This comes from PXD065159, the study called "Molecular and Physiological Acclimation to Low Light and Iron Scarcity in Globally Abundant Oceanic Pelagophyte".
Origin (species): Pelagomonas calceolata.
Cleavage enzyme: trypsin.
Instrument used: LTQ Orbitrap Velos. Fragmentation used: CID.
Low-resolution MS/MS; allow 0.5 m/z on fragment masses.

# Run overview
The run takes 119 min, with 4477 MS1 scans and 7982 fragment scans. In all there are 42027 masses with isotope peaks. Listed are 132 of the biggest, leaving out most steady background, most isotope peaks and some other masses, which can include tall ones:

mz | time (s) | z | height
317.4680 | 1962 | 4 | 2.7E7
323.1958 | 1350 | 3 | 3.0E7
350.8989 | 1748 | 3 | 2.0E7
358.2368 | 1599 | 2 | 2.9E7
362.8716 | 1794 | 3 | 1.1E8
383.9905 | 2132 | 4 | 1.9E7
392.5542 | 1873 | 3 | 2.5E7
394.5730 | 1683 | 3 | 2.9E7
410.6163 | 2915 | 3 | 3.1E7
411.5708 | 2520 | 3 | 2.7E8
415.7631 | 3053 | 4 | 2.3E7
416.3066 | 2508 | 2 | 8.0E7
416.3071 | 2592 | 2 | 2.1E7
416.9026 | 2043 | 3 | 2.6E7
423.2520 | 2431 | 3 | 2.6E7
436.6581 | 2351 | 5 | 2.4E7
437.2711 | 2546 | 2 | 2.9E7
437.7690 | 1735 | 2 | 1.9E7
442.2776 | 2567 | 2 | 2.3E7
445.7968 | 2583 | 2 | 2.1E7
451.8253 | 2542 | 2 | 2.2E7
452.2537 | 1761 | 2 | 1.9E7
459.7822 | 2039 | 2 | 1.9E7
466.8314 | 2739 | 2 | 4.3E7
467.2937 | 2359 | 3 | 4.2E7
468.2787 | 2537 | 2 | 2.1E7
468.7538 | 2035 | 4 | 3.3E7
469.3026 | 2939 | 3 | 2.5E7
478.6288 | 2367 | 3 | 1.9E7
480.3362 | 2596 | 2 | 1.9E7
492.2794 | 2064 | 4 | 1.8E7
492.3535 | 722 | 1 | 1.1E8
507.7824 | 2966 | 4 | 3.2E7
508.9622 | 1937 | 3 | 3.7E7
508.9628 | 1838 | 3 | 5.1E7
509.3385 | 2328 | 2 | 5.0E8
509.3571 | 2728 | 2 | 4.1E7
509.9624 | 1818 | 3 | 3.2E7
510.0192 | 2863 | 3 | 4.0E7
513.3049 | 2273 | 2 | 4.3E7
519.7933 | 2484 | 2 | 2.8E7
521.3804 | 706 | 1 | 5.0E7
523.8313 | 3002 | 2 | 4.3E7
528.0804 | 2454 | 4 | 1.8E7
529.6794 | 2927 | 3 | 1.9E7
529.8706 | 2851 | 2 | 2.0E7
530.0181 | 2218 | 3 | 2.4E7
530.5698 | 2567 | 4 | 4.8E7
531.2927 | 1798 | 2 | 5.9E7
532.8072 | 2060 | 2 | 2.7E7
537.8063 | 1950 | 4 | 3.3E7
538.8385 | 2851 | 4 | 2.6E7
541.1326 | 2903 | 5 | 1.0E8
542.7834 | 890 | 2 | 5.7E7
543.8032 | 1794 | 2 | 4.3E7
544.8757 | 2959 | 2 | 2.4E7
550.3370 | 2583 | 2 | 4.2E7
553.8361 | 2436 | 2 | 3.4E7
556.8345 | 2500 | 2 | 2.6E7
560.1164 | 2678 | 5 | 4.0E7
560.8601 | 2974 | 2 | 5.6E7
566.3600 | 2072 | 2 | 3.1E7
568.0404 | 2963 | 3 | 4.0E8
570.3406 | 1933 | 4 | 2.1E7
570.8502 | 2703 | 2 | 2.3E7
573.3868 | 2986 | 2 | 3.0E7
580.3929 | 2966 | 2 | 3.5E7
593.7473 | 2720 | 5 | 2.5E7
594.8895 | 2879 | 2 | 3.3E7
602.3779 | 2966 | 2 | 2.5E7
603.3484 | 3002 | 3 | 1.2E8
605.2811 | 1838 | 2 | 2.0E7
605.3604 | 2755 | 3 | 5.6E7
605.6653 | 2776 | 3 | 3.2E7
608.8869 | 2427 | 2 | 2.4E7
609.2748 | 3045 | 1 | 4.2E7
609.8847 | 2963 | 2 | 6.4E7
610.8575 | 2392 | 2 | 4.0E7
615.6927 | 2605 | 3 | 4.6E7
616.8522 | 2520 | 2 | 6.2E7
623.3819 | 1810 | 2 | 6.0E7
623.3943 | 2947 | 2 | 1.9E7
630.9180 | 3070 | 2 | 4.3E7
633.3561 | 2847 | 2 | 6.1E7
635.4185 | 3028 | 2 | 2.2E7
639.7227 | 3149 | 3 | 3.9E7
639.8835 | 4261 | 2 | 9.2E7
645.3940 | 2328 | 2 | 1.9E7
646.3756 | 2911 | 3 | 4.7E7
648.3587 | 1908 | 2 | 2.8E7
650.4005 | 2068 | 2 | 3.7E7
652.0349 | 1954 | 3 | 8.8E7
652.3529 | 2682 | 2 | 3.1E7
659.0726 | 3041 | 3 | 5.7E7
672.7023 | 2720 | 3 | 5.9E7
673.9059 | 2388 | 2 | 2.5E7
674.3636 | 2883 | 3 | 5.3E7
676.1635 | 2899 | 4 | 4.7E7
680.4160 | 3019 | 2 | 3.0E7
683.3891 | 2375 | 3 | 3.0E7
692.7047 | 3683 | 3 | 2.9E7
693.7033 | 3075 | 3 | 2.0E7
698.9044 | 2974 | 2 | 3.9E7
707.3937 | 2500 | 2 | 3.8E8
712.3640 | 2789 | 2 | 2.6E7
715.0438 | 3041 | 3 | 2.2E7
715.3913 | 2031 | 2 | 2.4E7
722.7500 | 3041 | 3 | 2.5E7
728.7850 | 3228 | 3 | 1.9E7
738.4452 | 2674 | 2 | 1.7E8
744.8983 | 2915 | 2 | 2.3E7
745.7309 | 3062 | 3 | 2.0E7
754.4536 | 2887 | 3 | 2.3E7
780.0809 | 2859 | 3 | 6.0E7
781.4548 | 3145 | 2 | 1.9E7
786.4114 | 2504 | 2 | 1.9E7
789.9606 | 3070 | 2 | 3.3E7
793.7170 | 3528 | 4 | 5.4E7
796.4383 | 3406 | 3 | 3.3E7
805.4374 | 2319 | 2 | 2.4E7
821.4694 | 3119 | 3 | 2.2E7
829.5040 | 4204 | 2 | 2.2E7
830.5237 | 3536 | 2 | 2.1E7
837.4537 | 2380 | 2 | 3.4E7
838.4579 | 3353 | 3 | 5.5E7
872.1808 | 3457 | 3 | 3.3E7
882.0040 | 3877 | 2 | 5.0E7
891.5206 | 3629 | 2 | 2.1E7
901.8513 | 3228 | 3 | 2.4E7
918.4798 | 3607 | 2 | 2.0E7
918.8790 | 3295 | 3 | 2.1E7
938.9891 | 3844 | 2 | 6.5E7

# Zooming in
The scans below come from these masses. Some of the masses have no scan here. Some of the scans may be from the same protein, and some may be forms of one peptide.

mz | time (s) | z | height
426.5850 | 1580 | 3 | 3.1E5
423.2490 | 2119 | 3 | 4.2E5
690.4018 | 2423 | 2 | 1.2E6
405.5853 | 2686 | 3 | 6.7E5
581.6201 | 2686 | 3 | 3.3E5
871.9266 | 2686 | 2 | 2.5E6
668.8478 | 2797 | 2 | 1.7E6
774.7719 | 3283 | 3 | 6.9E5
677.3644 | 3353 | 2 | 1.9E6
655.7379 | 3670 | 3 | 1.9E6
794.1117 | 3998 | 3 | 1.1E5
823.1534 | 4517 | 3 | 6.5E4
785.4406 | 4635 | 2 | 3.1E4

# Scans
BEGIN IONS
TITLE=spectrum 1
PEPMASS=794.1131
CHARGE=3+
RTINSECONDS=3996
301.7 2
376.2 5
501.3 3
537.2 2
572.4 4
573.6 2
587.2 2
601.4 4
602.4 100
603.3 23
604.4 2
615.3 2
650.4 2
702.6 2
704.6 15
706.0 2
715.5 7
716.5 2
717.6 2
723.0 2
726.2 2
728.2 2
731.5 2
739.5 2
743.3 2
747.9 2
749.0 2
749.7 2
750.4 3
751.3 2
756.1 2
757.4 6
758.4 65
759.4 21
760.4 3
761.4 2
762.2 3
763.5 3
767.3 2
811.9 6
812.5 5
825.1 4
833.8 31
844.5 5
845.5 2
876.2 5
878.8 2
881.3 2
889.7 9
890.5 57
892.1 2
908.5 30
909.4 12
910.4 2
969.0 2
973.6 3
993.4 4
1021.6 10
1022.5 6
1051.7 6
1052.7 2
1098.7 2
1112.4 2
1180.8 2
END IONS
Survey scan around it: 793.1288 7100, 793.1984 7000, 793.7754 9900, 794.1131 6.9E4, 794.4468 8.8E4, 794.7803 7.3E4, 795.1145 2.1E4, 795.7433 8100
Putative IDs: {"(tmt)-LSAAWPPVENLEEIPEK(tmt)": 0.99}
What each peak is: 301.7 = y3++, 376.2 = y1+, 501.3 = b3+, 572.4 = b4+, 602.4 = y3+, 603.3 = y3+ isotope, 704.6 = b11++, 715.5 = y4+, 716.5 = y4+ isotope, 758.4 = b5+, 759.4 = b5+ isotope, 763.5 = y11++, 811.9 = y12++, 833.8 = b13++, 844.5 = y5+, 845.5 = y5+ isotope, 890.5 = b14++, 973.6 = y6+, 1051.7 = b8+, 1052.7 = b8+ isotope

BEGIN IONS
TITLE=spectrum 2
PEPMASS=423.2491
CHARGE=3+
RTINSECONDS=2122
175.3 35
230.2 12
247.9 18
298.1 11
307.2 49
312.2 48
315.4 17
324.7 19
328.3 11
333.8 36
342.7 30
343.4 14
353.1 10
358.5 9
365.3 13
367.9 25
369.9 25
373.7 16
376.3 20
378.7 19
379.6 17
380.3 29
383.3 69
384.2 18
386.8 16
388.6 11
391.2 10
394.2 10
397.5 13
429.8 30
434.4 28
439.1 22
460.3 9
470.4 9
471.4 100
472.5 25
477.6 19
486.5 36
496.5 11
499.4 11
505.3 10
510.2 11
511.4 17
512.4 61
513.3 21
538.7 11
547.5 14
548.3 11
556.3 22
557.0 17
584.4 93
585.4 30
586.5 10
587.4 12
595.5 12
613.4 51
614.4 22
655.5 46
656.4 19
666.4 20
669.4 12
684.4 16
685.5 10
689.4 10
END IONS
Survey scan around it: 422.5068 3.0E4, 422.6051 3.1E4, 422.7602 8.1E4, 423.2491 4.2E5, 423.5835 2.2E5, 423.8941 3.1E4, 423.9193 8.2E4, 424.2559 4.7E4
Putative IDs: {"(tmt)-VAALATEAHR": 0.99}
What each peak is: 175.3 = y1+, 307.2 = y5++, 312.2 = y2+, 328.3 = b5++, 342.7 = y6++, 378.7 = b6++, 383.3 = y3+, 384.2 = y3+ isotope, 471.4 = b3+, 472.5 = b3+ isotope, 512.4 = y4+, 513.3 = y4+ isotope, 547.5 = b9++, 584.4 = b4+, 585.4 = b4+ isotope, 613.4 = y5+, 614.4 = y5+ isotope, 655.5 = b5+, 656.4 = b5+ isotope, 684.4 = y6+

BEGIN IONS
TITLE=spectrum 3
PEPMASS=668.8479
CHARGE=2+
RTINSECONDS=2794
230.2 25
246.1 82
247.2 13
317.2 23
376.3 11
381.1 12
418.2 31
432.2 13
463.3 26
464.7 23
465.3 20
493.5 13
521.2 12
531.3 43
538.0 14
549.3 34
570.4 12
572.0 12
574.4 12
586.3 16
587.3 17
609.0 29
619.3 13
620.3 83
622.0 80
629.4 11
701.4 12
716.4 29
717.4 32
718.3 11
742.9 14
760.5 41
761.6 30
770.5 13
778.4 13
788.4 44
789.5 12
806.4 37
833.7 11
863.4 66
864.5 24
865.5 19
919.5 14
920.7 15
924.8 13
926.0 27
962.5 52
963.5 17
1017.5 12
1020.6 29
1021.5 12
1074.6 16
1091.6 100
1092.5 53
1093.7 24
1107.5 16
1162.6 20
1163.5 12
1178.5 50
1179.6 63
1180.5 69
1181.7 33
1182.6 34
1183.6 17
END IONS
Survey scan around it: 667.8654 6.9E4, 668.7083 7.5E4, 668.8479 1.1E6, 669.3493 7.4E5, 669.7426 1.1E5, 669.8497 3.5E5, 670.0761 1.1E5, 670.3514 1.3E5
Putative IDs: {"(tmt)-STMAWGVEAR": 0.99}
What each peak is: 246.1 = y2+, 317.2 = b1+, 418.2 = b2+, 521.2 = a3+, 531.3 = y5+, 549.3 = b3+, 620.3 = b4+, 717.4 = y6+, 718.3 = y6+ isotope, 778.4 = a5+, 788.4 = y7+, 789.5 = y7+ isotope, 806.4 = b5+, 863.4 = b6+, 864.5 = b6+ isotope, 919.5 = y8+, 962.5 = b7+, 963.5 = b7+ isotope, 1020.6 = y9+, 1021.5 = y9+ isotope, 1091.6 = b8+, 1092.5 = b8+ isotope, 1162.6 = b9+, 1163.5 = b9+ isotope

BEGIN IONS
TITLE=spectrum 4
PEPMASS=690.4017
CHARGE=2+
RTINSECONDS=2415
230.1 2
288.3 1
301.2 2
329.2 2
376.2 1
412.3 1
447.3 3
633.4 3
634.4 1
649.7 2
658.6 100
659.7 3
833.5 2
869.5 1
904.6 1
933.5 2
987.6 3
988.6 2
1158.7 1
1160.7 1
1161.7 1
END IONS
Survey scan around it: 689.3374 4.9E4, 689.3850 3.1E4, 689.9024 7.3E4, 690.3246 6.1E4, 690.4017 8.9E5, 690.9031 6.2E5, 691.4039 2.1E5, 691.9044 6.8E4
Putative IDs: {"(tmt)-VM(ox)ASLGEAK(tmt)": 0.90}
What each peak is: 301.2 = a1+, 447.3 = y2+, 633.4 = y4+, 933.5 = b7+, 987.6 = b8-NH3+, 988.6 = b8-NH3+ isotope

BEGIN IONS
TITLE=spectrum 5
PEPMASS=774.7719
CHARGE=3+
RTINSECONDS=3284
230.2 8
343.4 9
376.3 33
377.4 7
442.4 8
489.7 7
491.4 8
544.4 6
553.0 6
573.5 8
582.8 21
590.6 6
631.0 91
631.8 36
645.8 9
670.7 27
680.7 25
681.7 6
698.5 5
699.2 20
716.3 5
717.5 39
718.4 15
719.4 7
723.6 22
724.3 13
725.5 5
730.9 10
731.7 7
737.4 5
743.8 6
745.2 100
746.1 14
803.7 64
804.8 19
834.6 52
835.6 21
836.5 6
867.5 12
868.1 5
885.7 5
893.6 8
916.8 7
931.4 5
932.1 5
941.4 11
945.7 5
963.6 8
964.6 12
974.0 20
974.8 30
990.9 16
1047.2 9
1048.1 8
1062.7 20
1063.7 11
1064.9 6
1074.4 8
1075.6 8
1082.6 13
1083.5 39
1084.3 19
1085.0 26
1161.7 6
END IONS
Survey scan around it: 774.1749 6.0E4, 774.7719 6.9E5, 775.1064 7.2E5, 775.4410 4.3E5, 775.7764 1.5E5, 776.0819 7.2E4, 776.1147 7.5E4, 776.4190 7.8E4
Putative IDs: {"(tmt)-LVC(cam)DAK(tmt)DVEPFVDK(tmt)": 0.99}
What each peak is: 343.4 = b1+, 376.3 = y1+, 377.4 = y1+ isotope, 442.4 = b2+, 491.4 = y2+, 573.5 = b6++ or y3-NH3+, 590.6 = y3+, 631.0 = b7++, 680.7 = b8++, 717.5 = b4+, 718.4 = b4+ isotope, 737.4 = y4+, 745.2 = b9++, 803.7 = y10++, 834.6 = y5+, 835.6 = y5+ isotope, 867.5 = b11++, 916.8 = b12++, 932.1 = y12-H2O++, 941.4 = y12++, 945.7 = y6-H2O+, 963.6 = y6+, 974.0 = b13++, 990.9 = y13++, 1062.7 = y7+, 1063.7 = y7+ isotope

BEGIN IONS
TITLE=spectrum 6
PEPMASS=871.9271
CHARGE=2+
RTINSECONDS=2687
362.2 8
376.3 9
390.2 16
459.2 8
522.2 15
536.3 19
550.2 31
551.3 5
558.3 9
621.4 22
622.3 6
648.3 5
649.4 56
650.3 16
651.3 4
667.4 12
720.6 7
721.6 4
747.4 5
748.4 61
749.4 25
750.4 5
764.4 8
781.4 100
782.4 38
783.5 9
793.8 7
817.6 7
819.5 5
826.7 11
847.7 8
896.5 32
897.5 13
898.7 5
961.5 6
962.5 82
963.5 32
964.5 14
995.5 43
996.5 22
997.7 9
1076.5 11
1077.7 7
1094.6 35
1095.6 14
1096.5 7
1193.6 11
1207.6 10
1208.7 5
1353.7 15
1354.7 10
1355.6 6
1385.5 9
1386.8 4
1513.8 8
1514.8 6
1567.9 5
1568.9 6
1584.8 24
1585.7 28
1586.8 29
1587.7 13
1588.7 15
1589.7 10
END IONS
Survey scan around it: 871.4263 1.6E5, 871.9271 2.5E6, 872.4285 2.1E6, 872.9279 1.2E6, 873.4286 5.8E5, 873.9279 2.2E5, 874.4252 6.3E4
Putative IDs: {"(tmt)-C(cam)C(cam)VVVDNMC(cam)K(tmt)": 0.99}
What each peak is: 362.2 = a1+, 376.3 = y1+, 390.2 = b1+, 522.2 = a2+, 536.3 = y2+, 550.2 = b2+, 551.3 = b2+ isotope, 621.4 = a3+, 649.4 = b3+, 650.3 = b3+ isotope, 667.4 = y3+, 720.6 = a4+, 748.4 = b4+, 749.4 = b4+ isotope, 764.4 = y4-NH3+, 781.4 = y4+, 782.4 = y4+ isotope, 819.5 = a5+, 896.5 = y5+, 897.5 = y5+ isotope, 962.5 = b6+, 963.5 = b6+ isotope, 995.5 = y6+, 996.5 = y6+ isotope, 1076.5 = b7+, 1094.6 = y7+, 1095.6 = y7+ isotope, 1193.6 = y8+, 1207.6 = b8+, 1208.7 = b8+ isotope, 1353.7 = y9+, 1354.7 = y9+ isotope

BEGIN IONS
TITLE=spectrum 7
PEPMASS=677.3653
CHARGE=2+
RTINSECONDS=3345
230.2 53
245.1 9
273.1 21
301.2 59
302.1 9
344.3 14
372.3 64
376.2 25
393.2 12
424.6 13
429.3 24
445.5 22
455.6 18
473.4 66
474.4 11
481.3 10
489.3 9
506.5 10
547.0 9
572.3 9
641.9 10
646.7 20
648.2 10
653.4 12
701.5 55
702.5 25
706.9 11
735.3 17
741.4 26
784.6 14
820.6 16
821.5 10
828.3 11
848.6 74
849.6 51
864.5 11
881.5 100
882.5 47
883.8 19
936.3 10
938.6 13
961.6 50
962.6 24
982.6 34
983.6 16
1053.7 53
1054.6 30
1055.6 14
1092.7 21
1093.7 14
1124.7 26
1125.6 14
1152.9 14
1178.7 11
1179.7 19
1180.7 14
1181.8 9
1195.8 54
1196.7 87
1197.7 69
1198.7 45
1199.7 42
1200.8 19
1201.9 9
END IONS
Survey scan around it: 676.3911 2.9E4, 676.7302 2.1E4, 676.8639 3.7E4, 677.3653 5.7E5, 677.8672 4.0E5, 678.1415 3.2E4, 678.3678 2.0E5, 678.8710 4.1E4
Putative IDs: {"(tmt)-AATPMFLMSR": 0.99}
What each peak is: 301.2 = b1+, 344.3 = a2+, 372.3 = b2+, 376.2 = y3-NH3+, 393.2 = y3+ or y6++, 445.5 = a3+, 473.4 = b3+, 474.4 = b3+ isotope, 506.5 = y4+, 653.4 = y5+, 701.5 = b5+, 702.5 = b5+ isotope, 820.6 = a6+, 848.6 = b6+, 849.6 = b6+ isotope, 864.5 = y7-NH3+, 881.5 = y7+, 882.5 = y7+ isotope, 961.6 = b7+, 962.6 = b7+ isotope, 982.6 = y8+, 983.6 = y8+ isotope, 1053.7 = y9+, 1054.6 = y9+ isotope, 1092.7 = b8+, 1093.7 = b8+ isotope, 1179.7 = b9+, 1180.7 = b9+ isotope

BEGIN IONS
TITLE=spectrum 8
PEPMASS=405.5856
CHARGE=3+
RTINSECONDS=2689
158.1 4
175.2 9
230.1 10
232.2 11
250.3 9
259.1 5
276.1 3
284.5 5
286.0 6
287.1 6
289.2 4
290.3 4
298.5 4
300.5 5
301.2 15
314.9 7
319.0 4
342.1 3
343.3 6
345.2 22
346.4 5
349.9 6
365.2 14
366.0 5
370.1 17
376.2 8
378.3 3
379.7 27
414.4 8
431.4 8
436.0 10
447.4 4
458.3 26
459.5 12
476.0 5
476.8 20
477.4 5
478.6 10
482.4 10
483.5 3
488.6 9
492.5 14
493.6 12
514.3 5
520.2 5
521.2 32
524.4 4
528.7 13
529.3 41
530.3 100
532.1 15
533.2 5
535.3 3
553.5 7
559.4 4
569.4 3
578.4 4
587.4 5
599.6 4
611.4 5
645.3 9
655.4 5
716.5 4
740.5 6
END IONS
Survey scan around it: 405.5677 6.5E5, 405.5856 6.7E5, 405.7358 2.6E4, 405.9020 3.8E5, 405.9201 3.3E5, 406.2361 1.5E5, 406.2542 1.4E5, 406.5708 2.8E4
Putative IDs: {"(tmt)-LREELLGR": 0.99}
What each peak is: 175.2 = y1+, 230.1 = y4++, 232.2 = y2+, 250.3 = b2++, 343.3 = b1+, 345.2 = y3+, 379.7 = b4++, 436.0 = b5++, 458.3 = y4+, 482.4 = b2-NH3+, 483.5 = b2-NH3+ isotope, 492.5 = b6++, 521.2 = b7++, 587.4 = y5+, 716.5 = y6+

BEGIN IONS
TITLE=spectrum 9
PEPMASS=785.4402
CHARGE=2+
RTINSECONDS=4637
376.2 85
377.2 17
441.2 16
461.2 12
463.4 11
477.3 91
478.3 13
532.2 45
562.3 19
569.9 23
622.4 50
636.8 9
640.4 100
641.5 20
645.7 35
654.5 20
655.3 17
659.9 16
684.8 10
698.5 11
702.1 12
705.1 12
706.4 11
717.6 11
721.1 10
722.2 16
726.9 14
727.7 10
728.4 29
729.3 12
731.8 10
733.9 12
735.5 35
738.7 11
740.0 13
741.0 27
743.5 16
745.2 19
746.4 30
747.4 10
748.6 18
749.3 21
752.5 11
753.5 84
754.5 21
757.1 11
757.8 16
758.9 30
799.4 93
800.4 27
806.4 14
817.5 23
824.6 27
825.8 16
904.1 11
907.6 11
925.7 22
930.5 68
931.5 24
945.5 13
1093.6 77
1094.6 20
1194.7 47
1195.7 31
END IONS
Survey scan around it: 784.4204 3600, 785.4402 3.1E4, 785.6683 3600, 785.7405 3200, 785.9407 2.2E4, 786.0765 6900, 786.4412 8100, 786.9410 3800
Putative IDs: {"(ac)-AAFEALTALYTK(tmt)": 0.99}
What each peak is: 376.2 = y1+, 377.2 = y1+ isotope, 461.2 = b4+, 463.4 = y6++, 477.3 = y2+, 478.3 = y2+ isotope, 532.2 = b5+, 640.4 = y3+, 641.5 = y3+ isotope, 728.4 = b7-H2O+, 729.3 = b7-H2O+ isotope, 746.4 = b7+, 747.4 = b7+ isotope, 753.5 = y4+, 754.5 = y4+ isotope, 799.4 = b8-H2O+, 800.4 = b8-H2O+ isotope, 817.5 = b8+, 824.6 = y5+, 825.8 = y5+ isotope, 907.6 = y6-H2O+, 925.7 = y6+, 930.5 = b9+, 931.5 = b9+ isotope, 1093.6 = b10+, 1094.6 = b10+ isotope, 1194.7 = b11+, 1195.7 = b11+ isotope

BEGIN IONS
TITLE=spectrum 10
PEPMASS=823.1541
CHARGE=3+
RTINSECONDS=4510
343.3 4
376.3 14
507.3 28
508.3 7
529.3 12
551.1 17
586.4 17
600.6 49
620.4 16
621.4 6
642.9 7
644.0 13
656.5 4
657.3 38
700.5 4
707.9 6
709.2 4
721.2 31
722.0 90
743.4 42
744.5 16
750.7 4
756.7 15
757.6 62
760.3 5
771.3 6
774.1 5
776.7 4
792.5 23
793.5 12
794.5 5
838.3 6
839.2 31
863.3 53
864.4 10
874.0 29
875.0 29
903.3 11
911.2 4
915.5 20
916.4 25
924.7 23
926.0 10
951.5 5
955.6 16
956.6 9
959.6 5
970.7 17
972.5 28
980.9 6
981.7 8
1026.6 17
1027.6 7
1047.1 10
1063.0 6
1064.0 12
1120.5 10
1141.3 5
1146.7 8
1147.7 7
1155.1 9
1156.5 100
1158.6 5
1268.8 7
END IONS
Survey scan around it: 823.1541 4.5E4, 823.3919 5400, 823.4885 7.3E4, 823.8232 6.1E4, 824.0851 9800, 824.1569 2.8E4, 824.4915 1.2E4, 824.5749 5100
Putative IDs: {"(tmt)-LGEVDK(tmt)VIEAYATLMK(tmt)": 0.99}
What each peak is: 343.3 = b1+, 376.3 = y1+, 507.3 = y2+, 508.3 = y2+ isotope, 529.3 = b3+, 551.1 = b6++, 600.6 = b7++, 620.4 = y3+, 621.4 = y3+ isotope, 657.3 = b8++, 721.2 = b9++, 743.4 = b5+, 744.5 = b5+ isotope, 792.5 = y5+, 793.5 = y5+ isotope, 863.3 = y11++, 874.0 = b12++, 915.5 = b13-H2O++, 924.7 = b13++, 955.6 = y6+, 956.6 = y6+ isotope, 1026.6 = y7+, 1027.6 = y7+ isotope, 1047.1 = b15++, 1063.0 = y15++, 1268.8 = y9+

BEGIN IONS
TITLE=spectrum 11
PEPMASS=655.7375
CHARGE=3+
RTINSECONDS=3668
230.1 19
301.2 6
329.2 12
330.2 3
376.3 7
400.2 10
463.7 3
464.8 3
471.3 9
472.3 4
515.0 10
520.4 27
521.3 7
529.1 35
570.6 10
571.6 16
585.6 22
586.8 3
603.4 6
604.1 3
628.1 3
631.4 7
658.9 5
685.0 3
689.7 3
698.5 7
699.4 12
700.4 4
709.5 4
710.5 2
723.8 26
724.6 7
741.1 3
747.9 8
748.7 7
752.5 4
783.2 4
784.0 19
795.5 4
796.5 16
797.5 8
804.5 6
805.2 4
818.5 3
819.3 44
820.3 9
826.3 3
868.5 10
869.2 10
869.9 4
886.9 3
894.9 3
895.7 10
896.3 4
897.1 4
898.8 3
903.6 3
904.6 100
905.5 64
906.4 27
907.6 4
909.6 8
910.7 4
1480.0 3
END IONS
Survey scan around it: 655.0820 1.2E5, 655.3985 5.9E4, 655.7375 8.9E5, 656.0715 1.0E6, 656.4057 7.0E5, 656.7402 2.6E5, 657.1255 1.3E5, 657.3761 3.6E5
Putative IDs: {"(tmt)-VAAVEK(tmt)LFEGSK(tmt)": 0.99}
What each peak is: 301.2 = a1+, 329.2 = b1+, 376.3 = y1+, 400.2 = b2+, 471.3 = b3+, 520.4 = y3+, 521.3 = y3+ isotope, 529.1 = b6++, 570.6 = b4+, 585.6 = b7++, 631.4 = y4-H2O+, 658.9 = b8++, 698.5 = y8++, 699.4 = b5+, 700.4 = b5+ isotope, 723.8 = b9++, 747.9 = y9++, 784.0 = y10++, 795.5 = b11++, 796.5 = y5+, 797.5 = y5+ isotope, 819.3 = y11++, 909.6 = y6+, 910.7 = y6+ isotope

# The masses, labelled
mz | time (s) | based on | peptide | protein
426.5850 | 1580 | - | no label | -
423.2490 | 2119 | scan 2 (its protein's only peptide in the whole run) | (tmt)-VAALATEAHR | Alpha-L-glutamate ligase-related protein ATP-grasp domain-containing protein (A0A8J2SK17) (rests on one peptide)
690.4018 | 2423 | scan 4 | (tmt)-VM(ox)ASLGEAK(tmt) | TOG domain-containing protein (A0A7S3ZV50)
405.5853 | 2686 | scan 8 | (tmt)-LREELLGR | Uncharacterized protein (A0A8J2SVE7)
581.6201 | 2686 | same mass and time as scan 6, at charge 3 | (tmt)-C(cam)C(cam)VVVDNMC(cam)K(tmt) | TOG domain-containing protein (A0A7S3ZV50)
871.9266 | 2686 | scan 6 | (tmt)-C(cam)C(cam)VVVDNMC(cam)K(tmt) | TOG domain-containing protein (A0A7S3ZV50)
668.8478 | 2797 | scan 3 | (tmt)-STMAWGVEAR | asparagine synthase (glutamine-hydrolyzing) (A0A8J2SXA9)
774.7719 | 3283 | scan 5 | (tmt)-LVC(cam)DAK(tmt)DVEPFVDK(tmt) | TOG domain-containing protein (A0A7S3ZV50)
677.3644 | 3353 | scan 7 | (tmt)-AATPMFLMSR | asparagine synthase (glutamine-hydrolyzing) (A0A8J2SXA9)
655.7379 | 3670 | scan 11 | (tmt)-VAAVEK(tmt)LFEGSK(tmt) | ATP synthase subunit O, mitochondrial (A0A8J2S827)
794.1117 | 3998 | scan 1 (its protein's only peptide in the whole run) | (tmt)-LSAAWPPVENLEEIPEK(tmt) | Sugar phosphate transporter domain-containing protein (A0A8J2SXJ7) (rests on one peptide)
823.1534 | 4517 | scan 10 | (tmt)-LGEVDK(tmt)VIEAYATLMK(tmt) | ATP synthase subunit O, mitochondrial (A0A8J2S827)
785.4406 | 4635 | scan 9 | (ac)-AAFEALTALYTK(tmt) | TOG domain-containing protein (A0A7S3ZV50)

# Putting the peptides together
- Scans 3 and 7: 2 peptides of asparagine synthase (glutamine-hydrolyzing) (PECAL_5P03390, A0A8J2SXA9). These scans cover residues 371-380 and 437-446 of its 629 residues.
- Scans 4, 5, 6 and 9: 4 peptides of TOG domain-containing protein (PCAL00307_LOCUS10282, A0A7S3ZV50). These scans cover residues 2-13, 51-59 and 263-286 of its 330 residues.
- Scans 10 and 11: 2 peptides of ATP synthase subunit O, mitochondrial (PECAL_2P02970, A0A8J2S827). These scans cover residues 128-139 and 157-172 of its 248 residues.